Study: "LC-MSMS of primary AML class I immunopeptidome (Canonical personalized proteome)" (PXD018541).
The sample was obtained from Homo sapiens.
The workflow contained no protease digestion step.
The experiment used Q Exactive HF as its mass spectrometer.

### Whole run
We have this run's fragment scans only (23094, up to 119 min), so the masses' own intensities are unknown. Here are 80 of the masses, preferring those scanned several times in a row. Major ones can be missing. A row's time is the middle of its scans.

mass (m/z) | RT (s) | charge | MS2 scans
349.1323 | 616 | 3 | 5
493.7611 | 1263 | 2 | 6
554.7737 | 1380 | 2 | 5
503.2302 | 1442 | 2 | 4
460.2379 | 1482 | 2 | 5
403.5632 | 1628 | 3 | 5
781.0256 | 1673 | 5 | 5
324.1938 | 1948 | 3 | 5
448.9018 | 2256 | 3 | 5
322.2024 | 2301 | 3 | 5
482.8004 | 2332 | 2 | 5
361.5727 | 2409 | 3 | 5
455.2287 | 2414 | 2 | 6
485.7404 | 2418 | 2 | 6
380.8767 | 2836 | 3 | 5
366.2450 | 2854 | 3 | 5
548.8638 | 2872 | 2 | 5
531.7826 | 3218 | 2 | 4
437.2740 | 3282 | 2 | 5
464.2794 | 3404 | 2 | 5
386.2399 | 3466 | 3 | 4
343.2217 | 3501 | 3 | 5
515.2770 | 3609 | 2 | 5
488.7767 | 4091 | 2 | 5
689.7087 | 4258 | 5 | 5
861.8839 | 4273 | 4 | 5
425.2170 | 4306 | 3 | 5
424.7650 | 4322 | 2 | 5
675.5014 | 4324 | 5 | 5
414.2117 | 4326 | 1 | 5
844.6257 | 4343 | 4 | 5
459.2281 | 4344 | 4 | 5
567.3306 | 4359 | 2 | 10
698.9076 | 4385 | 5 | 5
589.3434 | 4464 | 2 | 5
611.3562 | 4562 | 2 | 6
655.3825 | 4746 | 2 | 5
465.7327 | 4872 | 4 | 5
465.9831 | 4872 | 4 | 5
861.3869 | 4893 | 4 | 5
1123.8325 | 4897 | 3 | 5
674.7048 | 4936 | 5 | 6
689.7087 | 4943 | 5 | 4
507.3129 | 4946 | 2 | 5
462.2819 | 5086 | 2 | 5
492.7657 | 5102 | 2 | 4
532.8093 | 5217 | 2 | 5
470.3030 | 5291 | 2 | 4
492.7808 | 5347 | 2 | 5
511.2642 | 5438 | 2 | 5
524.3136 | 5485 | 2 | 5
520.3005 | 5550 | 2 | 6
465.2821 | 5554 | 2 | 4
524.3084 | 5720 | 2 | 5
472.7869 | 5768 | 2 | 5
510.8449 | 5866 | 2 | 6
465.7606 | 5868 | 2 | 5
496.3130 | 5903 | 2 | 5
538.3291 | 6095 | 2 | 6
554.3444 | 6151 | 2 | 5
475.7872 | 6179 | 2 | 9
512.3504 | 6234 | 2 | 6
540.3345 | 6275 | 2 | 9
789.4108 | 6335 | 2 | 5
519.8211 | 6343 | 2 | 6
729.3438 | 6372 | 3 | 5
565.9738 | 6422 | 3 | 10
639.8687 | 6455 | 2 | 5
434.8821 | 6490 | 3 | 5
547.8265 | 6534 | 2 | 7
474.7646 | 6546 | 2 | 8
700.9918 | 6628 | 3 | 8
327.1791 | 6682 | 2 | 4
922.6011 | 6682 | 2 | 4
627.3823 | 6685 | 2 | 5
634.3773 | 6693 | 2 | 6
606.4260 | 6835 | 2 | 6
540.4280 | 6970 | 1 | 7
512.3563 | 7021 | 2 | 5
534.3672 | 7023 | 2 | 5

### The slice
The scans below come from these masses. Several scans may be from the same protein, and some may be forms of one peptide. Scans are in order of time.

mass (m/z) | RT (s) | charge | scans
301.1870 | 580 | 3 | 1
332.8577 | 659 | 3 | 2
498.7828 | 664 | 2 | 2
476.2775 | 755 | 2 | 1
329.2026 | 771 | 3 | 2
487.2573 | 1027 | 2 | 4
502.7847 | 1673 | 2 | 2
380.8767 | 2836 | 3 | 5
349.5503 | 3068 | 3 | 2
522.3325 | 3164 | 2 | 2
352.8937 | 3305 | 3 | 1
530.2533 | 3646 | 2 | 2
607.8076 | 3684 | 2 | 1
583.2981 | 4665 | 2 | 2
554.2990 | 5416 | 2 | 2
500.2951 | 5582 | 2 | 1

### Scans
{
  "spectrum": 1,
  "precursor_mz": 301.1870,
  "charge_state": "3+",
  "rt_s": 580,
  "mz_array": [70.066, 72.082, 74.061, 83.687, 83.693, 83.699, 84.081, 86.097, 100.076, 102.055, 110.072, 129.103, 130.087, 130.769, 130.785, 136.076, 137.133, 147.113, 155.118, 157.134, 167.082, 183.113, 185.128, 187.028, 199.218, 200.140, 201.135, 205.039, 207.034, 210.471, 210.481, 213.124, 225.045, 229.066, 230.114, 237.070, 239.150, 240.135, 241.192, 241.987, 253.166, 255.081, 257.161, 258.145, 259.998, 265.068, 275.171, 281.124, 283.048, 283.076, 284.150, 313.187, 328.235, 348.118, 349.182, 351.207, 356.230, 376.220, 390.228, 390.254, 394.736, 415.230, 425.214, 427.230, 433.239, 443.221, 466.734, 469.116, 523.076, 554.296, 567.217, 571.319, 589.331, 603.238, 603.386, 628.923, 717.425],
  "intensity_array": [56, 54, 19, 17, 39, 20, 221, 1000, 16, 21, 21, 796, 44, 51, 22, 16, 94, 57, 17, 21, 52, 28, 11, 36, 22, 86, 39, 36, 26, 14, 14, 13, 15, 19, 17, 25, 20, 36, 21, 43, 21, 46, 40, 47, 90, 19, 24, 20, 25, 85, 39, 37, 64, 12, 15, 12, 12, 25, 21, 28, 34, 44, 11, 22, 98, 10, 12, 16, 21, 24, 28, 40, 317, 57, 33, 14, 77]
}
First choice: IAKGVGTQK
Match probability: 99%
Peak labels: {"72.082": "immonium V", "74.061": "y1++", "84.081": "immonium K-NH3", "86.097": "immonium L/I", "129.103": "y1-H2O", "130.087": "y1-NH3", "147.113": "y1", "157.134": "a2", "185.128": "b2", "200.140": "int AK", "230.114": "int TQ", "257.161": "y2-H2O", "258.145": "y2-NH3", "275.171": "y2", "356.230": "int AKGV", "376.220": "y3", "394.736": "y8++", "415.230": "y4-H2O", "433.239": "y4", "571.319": "y6-H2O", "589.331": "y6", "717.425": "y7"}

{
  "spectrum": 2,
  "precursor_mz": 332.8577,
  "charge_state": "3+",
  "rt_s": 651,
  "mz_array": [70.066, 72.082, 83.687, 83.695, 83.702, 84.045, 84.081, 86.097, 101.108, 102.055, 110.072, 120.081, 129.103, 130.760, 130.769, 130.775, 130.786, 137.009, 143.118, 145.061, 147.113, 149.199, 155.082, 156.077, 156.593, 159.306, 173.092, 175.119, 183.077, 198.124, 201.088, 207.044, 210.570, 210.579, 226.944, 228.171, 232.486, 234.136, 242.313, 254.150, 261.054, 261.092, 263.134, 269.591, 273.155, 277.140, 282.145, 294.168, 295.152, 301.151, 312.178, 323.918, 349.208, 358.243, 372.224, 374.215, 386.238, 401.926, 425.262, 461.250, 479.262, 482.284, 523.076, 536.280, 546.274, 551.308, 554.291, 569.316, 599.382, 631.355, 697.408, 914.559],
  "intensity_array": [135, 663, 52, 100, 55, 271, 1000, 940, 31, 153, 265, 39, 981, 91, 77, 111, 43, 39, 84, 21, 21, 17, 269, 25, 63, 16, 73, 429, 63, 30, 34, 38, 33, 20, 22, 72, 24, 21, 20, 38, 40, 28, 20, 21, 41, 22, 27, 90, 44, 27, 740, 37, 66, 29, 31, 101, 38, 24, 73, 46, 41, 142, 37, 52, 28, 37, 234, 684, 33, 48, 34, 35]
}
First choice: EAVKSGIHR
Match probability: 99%
Peak labels: {"72.082": "immonium V", "84.045": "immonium E-H2O", "84.081": "immonium K-NH3", "86.097": "immonium L/I", "101.108": "immonium K", "102.055": "a1", "110.072": "immonium H", "145.061": "int SG", "156.593": "y2++", "173.092": "a2", "175.119": "y1", "183.077": "b2-H2O", "201.088": "b2", "228.171": "int VK", "273.155": "int KSG", "282.145": "b3-H2O", "294.168": "y2-H2O", "295.152": "y2-NH3", "312.178": "y2", "349.208": "y6++", "372.224": "int VKSG", "386.238": "int AVKS", "425.262": "y3", "482.284": "y4", "551.308": "y5-H2O", "554.291": "b6-H2O", "569.316": "y5", "697.408": "y6"}

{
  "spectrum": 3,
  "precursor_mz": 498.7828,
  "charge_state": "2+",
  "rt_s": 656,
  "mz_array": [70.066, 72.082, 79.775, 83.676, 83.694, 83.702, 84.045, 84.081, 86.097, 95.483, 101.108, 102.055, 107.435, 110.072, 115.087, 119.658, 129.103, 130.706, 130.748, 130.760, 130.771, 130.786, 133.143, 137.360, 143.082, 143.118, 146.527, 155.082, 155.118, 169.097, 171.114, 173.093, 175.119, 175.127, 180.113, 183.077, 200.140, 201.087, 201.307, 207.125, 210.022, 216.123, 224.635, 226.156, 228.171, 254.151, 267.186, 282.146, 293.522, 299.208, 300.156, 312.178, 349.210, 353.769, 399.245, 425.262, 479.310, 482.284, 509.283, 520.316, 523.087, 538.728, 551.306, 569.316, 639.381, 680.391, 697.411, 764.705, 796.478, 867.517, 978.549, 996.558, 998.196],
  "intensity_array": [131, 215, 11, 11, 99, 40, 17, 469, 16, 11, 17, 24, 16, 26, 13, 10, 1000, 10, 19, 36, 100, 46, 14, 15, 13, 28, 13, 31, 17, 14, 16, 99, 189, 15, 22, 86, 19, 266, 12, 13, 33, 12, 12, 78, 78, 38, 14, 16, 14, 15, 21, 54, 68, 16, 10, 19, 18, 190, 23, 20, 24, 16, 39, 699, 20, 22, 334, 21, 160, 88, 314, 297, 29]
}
The same neutral mass as scan 2, at another charge and at about the same time. Recurring here: that scan's b2, y1, y2, y3, y4, y5, y6 and y6++.
First choice: EAVKSGIHR
Match probability: 99%
Peak labels: {"72.082": "immonium V", "84.045": "immonium E-H2O", "84.081": "immonium K-NH3", "86.097": "immonium L/I", "101.108": "immonium K", "102.055": "a1", "110.072": "immonium H", "143.118": "int AV-CO", "171.114": "int AV", "173.093": "a2", "175.119": "y1", "183.077": "b2-H2O", "201.087": "b2", "228.171": "int VK", "282.146": "b3-H2O", "299.208": "int AVK", "300.156": "b3", "312.178": "y2", "349.210": "y6++", "425.262": "y3", "482.284": "y4", "551.306": "y5-H2O", "569.316": "y5", "680.391": "y6-NH3", "697.411": "y6", "796.478": "y7", "867.517": "y8", "996.558": "parent"}

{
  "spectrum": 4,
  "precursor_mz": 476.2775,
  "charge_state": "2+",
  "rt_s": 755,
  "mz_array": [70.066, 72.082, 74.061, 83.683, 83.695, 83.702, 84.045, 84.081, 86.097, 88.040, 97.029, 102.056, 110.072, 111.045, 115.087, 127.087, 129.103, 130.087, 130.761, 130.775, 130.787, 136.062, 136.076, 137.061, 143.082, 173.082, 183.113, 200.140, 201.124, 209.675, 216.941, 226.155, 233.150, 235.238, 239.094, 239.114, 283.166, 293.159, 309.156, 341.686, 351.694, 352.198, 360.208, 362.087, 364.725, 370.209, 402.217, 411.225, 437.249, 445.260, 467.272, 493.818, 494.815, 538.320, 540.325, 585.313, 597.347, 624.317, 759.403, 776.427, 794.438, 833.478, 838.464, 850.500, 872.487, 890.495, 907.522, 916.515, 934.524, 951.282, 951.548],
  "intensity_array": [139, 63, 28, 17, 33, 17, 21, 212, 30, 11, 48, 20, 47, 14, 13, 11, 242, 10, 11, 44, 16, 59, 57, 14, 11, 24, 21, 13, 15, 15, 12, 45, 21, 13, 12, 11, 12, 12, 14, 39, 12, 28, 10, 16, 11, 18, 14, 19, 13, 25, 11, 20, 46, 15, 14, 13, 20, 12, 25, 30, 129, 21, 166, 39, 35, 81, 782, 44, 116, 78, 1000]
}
First choice: TPRARHTL
Match probability: 90%
Peak labels: {"70.066": "immonium P", "74.061": "a1", "86.097": "immonium L/I", "110.072": "immonium H", "233.150": "y2", "283.166": "b5-NH3++", "351.694": "b6-NH3++", "352.198": "y3-H2O", "360.208": "b6++", "370.209": "y3", "402.217": "b7-NH3++", "467.272": "parent-H2O++", "597.347": "y5", "833.478": "y7-NH3", "850.500": "y7", "951.548": "parent"}

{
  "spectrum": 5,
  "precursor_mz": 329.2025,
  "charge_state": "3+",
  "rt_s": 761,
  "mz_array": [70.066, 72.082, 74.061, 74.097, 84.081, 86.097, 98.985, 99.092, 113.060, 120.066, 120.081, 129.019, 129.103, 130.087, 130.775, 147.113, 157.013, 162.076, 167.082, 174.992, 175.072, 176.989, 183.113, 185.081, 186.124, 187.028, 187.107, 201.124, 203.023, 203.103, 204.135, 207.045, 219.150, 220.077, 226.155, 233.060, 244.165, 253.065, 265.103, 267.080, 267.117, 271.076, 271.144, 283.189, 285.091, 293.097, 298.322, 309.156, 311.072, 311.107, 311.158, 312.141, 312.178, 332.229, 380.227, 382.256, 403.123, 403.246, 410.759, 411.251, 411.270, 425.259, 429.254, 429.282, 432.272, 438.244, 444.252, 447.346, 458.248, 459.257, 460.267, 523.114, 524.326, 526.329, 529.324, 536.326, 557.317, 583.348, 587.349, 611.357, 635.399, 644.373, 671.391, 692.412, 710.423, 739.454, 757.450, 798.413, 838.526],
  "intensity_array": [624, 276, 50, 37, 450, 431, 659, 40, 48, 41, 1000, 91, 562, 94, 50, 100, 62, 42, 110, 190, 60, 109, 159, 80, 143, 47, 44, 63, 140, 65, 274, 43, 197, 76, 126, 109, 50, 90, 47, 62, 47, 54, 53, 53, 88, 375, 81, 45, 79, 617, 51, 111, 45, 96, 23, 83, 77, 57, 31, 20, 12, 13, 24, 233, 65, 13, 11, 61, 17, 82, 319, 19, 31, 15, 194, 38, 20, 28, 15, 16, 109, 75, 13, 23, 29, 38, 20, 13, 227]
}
First choice: FVRGPPKGK
Match probability: 99%
Peak labels: {"70.066": "immonium P", "72.082": "immonium V", "74.061": "y1++", "84.081": "immonium K-NH3", "120.081": "immonium F", "129.103": "y1-H2O", "130.087": "y1-NH3", "147.113": "y1", "186.124": "y2-H2O", "187.107": "y2-NH3", "204.135": "y2", "219.150": "a2", "332.229": "y3", "380.227": "int GPPK", "403.246": "b3", "411.270": "y4-H2O", "429.282": "y4", "432.272": "a4", "460.267": "b4", "529.324": "a5", "557.317": "b5", "739.454": "y7", "838.526": "y8"}

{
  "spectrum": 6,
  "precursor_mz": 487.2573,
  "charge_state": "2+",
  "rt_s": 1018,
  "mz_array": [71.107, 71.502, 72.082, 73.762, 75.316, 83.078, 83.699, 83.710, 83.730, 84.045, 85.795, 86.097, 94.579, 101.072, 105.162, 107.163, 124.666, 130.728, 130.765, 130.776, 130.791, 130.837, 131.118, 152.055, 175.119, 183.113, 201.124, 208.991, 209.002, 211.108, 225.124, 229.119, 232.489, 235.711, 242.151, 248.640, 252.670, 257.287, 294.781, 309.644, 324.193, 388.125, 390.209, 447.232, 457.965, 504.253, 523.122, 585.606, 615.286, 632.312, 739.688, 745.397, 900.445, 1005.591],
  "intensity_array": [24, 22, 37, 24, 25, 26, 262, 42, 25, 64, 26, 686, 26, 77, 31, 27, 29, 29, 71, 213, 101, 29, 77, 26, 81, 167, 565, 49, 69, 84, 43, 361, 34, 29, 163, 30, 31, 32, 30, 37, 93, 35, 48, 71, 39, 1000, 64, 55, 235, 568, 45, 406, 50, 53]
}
First choice: EVLQGGSQR
Match probability: 99%
Peak labels: {"72.082": "immonium V", "84.045": "immonium E-H2O", "86.097": "immonium L/I", "101.072": "immonium Q", "175.119": "y1", "201.124": "a2", "211.108": "b2-H2O", "229.119": "b2", "242.151": "int LQ", "324.193": "b3-H2O", "390.209": "y3", "447.232": "y4", "504.253": "y5", "615.286": "y6-NH3", "632.312": "y6", "745.397": "y7"}

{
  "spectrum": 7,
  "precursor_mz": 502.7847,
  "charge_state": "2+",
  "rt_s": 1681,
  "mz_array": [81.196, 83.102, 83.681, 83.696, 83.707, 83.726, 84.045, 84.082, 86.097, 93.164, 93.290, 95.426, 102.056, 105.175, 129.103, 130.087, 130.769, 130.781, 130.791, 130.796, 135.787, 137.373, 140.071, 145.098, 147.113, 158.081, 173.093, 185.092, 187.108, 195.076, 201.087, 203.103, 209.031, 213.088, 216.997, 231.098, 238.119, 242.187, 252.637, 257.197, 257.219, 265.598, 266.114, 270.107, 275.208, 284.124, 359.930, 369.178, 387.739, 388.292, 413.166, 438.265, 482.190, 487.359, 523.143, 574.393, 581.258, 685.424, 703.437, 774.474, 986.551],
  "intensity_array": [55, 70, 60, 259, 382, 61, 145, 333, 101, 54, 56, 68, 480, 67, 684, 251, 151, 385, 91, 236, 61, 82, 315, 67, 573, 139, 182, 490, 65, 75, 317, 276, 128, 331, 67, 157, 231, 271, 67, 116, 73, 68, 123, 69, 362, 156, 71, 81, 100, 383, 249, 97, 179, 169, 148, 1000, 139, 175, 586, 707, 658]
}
First choice: ETAESVLKK
Match probability: 99%
Peak labels: {"84.045": "immonium E-H2O", "84.082": "immonium K-NH3", "86.097": "immonium L/I", "102.056": "a1", "129.103": "y1-H2O", "130.087": "y1-NH3", "145.098": "int TA-CO", "147.113": "y1", "173.093": "int TA", "187.108": "int SV", "201.087": "int AE", "203.103": "a2", "213.088": "b2-H2O", "231.098": "b2", "242.187": "int LK", "257.197": "y2-H2O", "275.208": "y2", "284.124": "b3-H2O", "387.739": "y7++", "388.292": "y3", "413.166": "b4-H2O", "438.265": "y8++", "487.359": "y4", "574.393": "y5", "685.424": "y6-H2O", "703.437": "y6", "774.474": "y7"}

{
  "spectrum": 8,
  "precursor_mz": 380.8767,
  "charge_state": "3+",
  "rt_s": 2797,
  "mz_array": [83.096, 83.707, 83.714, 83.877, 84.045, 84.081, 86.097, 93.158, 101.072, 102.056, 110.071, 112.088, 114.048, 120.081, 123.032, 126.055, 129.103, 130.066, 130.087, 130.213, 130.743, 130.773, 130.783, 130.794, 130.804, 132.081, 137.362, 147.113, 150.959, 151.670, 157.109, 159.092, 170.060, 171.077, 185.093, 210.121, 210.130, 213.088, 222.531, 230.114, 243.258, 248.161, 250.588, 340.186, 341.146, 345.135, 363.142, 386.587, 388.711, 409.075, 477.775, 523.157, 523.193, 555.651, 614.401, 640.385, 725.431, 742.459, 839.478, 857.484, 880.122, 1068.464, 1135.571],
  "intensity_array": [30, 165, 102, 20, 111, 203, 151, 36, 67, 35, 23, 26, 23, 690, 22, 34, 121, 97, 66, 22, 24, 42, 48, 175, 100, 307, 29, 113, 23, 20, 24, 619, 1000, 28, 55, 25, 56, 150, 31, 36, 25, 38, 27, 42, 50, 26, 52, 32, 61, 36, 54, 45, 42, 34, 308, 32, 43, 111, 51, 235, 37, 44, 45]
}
First choice: WPDQPRITK
Match probability: 99%
Peak labels: {"84.045": "immonium Q-NH3", "84.081": "immonium K-NH3", "86.097": "immonium L/I", "101.072": "immonium Q", "112.088": "immonium R-NH3", "129.103": "y1-H2O", "130.087": "y1-NH3", "147.113": "y1", "159.092": "immonium W", "248.161": "y2", "341.146": "int PDQ", "477.775": "y8++", "614.401": "y5", "725.431": "y6-NH3", "742.459": "y6", "839.478": "y7-H2O", "857.484": "y7"}

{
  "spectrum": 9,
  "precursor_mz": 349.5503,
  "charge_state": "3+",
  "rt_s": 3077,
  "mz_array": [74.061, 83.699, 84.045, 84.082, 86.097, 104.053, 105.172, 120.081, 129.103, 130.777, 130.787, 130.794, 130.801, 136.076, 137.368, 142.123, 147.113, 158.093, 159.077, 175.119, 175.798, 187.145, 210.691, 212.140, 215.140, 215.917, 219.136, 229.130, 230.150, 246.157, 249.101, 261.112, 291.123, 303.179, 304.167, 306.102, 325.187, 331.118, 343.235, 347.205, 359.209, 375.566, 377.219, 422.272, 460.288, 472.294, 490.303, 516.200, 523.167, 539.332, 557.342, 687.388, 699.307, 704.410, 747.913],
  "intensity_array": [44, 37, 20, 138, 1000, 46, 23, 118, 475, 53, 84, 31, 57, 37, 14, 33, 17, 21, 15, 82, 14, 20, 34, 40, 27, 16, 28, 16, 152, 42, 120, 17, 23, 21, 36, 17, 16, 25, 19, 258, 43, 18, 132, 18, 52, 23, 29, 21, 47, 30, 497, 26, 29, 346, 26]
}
First choice: ITKFPLTAR
Match probability: 99%
Peak labels: {"74.061": "immonium T", "84.082": "immonium K-NH3", "86.097": "immonium L/I", "120.081": "immonium F", "158.093": "y1-NH3", "175.119": "y1", "187.145": "a2", "212.140": "int TK-H2O", "215.140": "b2", "229.130": "y2-NH3", "230.150": "int TK", "246.157": "y2", "343.235": "b3", "347.205": "y3", "359.209": "int TKF-H2O", "377.219": "int TKF", "460.288": "y4", "472.294": "b4-H2O", "490.303": "b4", "539.332": "y5-H2O", "557.342": "y5", "687.388": "y6-NH3", "704.410": "y6"}

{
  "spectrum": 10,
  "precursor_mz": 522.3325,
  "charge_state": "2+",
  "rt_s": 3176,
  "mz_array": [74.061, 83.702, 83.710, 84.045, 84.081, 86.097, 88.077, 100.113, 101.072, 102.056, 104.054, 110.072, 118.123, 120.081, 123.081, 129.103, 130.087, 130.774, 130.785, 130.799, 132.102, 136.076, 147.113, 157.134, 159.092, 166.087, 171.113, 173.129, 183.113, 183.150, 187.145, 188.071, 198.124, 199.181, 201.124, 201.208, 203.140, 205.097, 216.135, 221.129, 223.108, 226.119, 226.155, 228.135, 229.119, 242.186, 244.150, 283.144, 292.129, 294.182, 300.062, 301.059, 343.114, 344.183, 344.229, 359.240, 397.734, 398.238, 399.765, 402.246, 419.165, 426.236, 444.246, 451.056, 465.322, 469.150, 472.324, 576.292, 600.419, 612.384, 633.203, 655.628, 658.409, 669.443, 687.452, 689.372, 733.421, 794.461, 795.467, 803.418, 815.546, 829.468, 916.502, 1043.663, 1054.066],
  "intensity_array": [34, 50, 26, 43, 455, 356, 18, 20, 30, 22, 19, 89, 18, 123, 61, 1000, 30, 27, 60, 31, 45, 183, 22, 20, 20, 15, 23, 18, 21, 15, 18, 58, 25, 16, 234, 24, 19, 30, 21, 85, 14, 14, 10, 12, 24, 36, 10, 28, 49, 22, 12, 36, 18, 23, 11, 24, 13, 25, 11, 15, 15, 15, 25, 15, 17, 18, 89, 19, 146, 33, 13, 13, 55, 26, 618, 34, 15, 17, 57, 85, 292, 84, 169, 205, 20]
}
First choice: DIKSKIRAL
Match probability: 99%
Peak labels: {"84.081": "immonium K-NH3", "86.097": "immonium L/I", "132.102": "y1", "201.124": "a2", "203.140": "y2", "229.119": "b2", "344.229": "y6++", "359.240": "y3", "399.765": "y7-NH3++", "426.236": "b4-H2O", "444.246": "b4", "472.324": "y4", "600.419": "y5", "669.443": "y6-H2O", "687.452": "y6", "815.546": "y7", "1043.663": "parent"}

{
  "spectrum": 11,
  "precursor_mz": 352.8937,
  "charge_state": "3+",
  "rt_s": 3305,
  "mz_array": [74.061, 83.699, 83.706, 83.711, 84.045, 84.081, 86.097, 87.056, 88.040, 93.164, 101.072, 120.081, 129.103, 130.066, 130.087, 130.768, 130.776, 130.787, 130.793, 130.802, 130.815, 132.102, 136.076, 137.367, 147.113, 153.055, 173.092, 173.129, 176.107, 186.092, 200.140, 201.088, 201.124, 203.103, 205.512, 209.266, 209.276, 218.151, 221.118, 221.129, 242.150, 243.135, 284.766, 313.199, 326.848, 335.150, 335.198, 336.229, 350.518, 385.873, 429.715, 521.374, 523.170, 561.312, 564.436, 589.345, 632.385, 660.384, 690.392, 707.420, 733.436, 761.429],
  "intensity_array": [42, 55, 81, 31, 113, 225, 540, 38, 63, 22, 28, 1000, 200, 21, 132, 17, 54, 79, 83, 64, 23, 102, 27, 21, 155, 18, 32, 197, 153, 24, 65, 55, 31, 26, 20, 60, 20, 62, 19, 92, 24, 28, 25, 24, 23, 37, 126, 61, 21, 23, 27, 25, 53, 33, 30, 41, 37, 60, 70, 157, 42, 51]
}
First choice: no reliable match

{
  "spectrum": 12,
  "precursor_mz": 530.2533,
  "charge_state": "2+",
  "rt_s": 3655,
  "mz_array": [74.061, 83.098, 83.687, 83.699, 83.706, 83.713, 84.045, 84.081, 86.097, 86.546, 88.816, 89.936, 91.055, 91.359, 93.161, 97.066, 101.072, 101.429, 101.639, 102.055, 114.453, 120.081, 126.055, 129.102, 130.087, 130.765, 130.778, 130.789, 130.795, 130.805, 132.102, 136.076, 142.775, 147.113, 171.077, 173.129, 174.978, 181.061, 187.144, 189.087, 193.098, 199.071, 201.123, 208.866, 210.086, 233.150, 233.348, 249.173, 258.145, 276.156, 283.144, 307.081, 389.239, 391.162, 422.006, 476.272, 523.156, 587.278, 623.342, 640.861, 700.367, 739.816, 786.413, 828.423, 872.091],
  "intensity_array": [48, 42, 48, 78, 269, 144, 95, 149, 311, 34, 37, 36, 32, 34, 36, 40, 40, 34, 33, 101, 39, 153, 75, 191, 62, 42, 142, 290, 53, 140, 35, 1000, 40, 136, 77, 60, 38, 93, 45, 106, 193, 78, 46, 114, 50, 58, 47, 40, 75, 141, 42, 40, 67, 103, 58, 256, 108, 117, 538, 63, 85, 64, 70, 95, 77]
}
First choice: ESGYFSLEK
Match probability: 99%
Peak labels: {"84.045": "immonium E-H2O", "84.081": "immonium K-NH3", "86.097": "immonium L/I", "102.055": "a1", "120.081": "immonium F", "129.102": "y1-H2O", "130.087": "y1-NH3", "136.076": "immonium Y", "147.113": "y1", "173.129": "int SL-CO", "189.087": "a2", "199.071": "b2-H2O", "201.123": "int SL", "258.145": "y2-H2O", "276.156": "y2", "389.239": "y3", "476.272": "y4", "623.342": "y5"}

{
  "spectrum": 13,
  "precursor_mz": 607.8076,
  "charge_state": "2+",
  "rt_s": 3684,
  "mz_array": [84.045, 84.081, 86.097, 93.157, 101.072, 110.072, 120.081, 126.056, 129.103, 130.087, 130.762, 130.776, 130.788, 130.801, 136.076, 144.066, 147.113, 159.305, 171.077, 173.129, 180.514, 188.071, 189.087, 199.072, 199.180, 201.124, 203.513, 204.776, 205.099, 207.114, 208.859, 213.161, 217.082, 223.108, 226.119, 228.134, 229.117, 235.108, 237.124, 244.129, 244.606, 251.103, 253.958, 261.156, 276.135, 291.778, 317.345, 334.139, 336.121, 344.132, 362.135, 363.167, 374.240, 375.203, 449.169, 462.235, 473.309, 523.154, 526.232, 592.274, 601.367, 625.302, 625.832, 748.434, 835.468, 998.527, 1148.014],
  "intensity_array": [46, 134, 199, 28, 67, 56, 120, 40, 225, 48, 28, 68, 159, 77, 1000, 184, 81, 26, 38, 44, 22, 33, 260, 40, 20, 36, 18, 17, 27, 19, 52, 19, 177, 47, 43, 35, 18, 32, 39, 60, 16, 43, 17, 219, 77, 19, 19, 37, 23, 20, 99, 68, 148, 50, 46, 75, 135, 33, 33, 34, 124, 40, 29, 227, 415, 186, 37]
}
First choice: DTYSFQVINK
Match probability: 99%
Peak labels: {"84.045": "immonium Q-NH3", "84.081": "immonium K-NH3", "86.097": "immonium L/I", "101.072": "immonium Q", "120.081": "immonium F", "129.103": "y1-H2O", "130.087": "y1-NH3", "136.076": "immonium Y", "147.113": "y1", "189.087": "a2", "199.072": "b2-H2O", "207.114": "int SF-CO", "213.161": "int VI", "217.082": "b2", "223.108": "int YS-CO", "228.134": "int QV", "235.108": "int SF", "244.129": "y2-NH3", "251.103": "int YS", "261.156": "y2", "276.135": "int FQ", "362.135": "b3-H2O", "363.167": "int SFQ", "374.240": "y3", "375.203": "int FQV", "449.169": "b4-H2O", "462.235": "int SFQV", "473.309": "y4", "526.232": "int YSFQ", "601.367": "y5", "748.434": "y6", "835.468": "y7", "998.527": "y8"}

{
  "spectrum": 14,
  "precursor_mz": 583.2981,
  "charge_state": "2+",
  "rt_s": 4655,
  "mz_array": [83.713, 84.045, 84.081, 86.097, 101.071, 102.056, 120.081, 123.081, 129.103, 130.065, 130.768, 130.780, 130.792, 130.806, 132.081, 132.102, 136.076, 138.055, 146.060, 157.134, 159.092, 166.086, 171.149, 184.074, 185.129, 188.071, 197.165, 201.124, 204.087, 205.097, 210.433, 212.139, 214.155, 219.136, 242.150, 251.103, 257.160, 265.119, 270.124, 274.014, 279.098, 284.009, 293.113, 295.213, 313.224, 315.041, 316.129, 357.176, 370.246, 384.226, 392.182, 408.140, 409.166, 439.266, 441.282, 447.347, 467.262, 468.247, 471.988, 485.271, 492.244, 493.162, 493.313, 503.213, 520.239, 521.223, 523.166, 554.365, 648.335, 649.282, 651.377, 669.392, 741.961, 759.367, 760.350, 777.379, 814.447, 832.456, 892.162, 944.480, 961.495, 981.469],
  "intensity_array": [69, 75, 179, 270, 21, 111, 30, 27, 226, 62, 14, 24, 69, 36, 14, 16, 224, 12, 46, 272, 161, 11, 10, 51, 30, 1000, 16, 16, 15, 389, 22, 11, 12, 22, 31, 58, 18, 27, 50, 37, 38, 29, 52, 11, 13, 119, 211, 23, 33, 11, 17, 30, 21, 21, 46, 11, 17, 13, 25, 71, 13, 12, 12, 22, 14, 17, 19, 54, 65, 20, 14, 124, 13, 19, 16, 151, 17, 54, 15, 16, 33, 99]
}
First choice: AIKQLDYEW
Match probability: 99%
Peak labels: {"84.045": "immonium E-H2O", "84.081": "immonium K-NH3", "86.097": "immonium L/I", "101.071": "immonium Q", "102.056": "immonium E", "136.076": "immonium Y", "157.134": "a2", "159.092": "immonium W", "185.129": "b2", "205.097": "y1", "212.139": "b4-H2O++", "295.213": "b3-H2O", "313.224": "b3", "316.129": "y2-H2O", "357.176": "int QLD", "370.246": "int IKQ", "392.182": "int LDY", "408.140": "int DYE", "441.282": "b4", "485.271": "int KQLD", "520.239": "int QLDY", "521.223": "int LDYE", "554.365": "b5", "651.377": "b6-H2O", "669.392": "b6", "814.447": "b7-H2O", "832.456": "b7", "944.480": "b8-NH3", "961.495": "b8", "981.469": "y7"}

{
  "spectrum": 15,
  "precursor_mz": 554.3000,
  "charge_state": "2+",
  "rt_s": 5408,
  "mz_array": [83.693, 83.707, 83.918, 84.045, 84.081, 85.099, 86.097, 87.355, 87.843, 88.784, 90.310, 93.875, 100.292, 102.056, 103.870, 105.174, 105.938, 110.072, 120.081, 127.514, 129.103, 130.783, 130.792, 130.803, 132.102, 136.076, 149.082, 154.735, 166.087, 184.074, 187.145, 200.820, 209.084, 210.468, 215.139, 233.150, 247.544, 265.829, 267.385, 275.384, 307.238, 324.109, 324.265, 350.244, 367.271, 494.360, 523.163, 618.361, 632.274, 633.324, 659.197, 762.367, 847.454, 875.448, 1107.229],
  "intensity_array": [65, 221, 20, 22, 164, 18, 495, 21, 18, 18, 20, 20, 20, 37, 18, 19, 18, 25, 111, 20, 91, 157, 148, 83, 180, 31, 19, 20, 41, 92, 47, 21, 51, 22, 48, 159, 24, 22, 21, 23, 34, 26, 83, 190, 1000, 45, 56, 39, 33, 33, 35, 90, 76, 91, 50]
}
First choice: KLFEDELTL
Match probability: 85%
Lower-ranked matches: none of these - 15%
Peak labels: {"84.045": "immonium E-H2O", "84.081": "immonium K-NH3", "86.097": "immonium L/I", "102.056": "immonium E", "120.081": "immonium F", "132.102": "y1", "215.139": "y2-H2O", "233.150": "y2", "633.324": "b5", "762.367": "b6", "847.454": "a7", "875.448": "b7"}

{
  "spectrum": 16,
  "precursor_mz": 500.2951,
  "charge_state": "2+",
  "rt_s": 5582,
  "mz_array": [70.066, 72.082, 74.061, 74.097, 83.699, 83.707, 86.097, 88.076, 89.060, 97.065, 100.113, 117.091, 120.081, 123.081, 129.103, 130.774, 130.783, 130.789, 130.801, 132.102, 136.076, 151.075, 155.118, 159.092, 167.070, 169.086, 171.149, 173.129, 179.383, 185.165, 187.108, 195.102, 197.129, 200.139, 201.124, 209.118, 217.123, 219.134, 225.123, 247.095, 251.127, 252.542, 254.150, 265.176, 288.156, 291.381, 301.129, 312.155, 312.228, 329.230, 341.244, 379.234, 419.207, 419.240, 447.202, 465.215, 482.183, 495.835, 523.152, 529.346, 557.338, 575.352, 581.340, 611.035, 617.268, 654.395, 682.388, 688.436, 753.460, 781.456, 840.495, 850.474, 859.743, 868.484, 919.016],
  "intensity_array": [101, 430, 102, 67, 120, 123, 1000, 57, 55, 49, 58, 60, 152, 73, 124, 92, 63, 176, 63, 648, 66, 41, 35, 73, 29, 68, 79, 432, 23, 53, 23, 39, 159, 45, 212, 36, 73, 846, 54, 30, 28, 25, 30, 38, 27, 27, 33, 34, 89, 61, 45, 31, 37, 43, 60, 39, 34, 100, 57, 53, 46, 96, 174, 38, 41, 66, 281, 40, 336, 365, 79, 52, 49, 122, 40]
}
First choice: [Gln->pyro-Glu]-QLSLRTVSL
Match probability: 99%
Peak labels: {"72.082": "immonium V", "74.061": "immonium T", "86.097": "immonium L/I", "132.102": "y1", "187.108": "int VS", "197.129": "a2", "201.124": "y2-H2O", "219.134": "y2", "225.123": "b2", "288.156": "int TVS", "312.155": "b3", "379.234": "y7-H2O++", "557.338": "y5-H2O", "575.352": "y5", "581.340": "b5", "654.395": "a6", "682.388": "b6", "688.436": "y6", "753.460": "a7", "781.456": "b7", "840.495": "a8", "850.474": "b8-H2O", "868.484": "b8"}

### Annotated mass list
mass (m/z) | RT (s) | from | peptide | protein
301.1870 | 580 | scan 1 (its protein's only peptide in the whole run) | IAKGVGTQK | DDI2 (rests on one peptide)
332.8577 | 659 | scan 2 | EAVKSGIHR | ADA
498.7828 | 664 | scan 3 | EAVKSGIHR | ADA
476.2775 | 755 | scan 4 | TPRARHTL | PRKAA1
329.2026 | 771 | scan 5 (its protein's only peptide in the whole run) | FVRGPPKGK | RBM8A (rests on one peptide)
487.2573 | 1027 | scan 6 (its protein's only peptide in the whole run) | EVLQGGSQR | USF1 (rests on one peptide)
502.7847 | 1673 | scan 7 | ETAESVLKK | HSPA4
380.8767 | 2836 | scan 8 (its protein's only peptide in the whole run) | WPDQPRITK | RSBN1L (rests on one peptide)
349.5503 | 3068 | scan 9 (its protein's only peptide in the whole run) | ITKFPLTAR | CTSW (rests on one peptide)
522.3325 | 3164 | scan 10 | DIKSKIRAL | HSPA4
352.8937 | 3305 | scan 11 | not assigned | -
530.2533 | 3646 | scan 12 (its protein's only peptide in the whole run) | ESGYFSLEK | MPRIP (rests on one peptide)
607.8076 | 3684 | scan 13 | DTYSFQVINK | HEATR1
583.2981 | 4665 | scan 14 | AIKQLDYEW | PRKAA1
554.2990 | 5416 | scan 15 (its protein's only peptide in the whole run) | KLFEDELTL | LETM1 (rests on one peptide)
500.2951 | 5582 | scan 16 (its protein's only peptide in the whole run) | [Gln->pyro-Glu]-QLSLRTVSL | NPM1 (rests on one peptide)

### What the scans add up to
- Scans 4 and 14: 2 peptides of 5'-AMP-activated protein kinase catalytic subunit alpha-1 (PRKAA1, Q13131). These scans cover residues 382-389 and 427-435 of its 559 residues.
- Scans 7 and 10: 2 peptides of Heat shock 70 kDa protein 4 (HSPA4, P34932). These scans cover residues 127-135 and 255-263 of its 840 residues.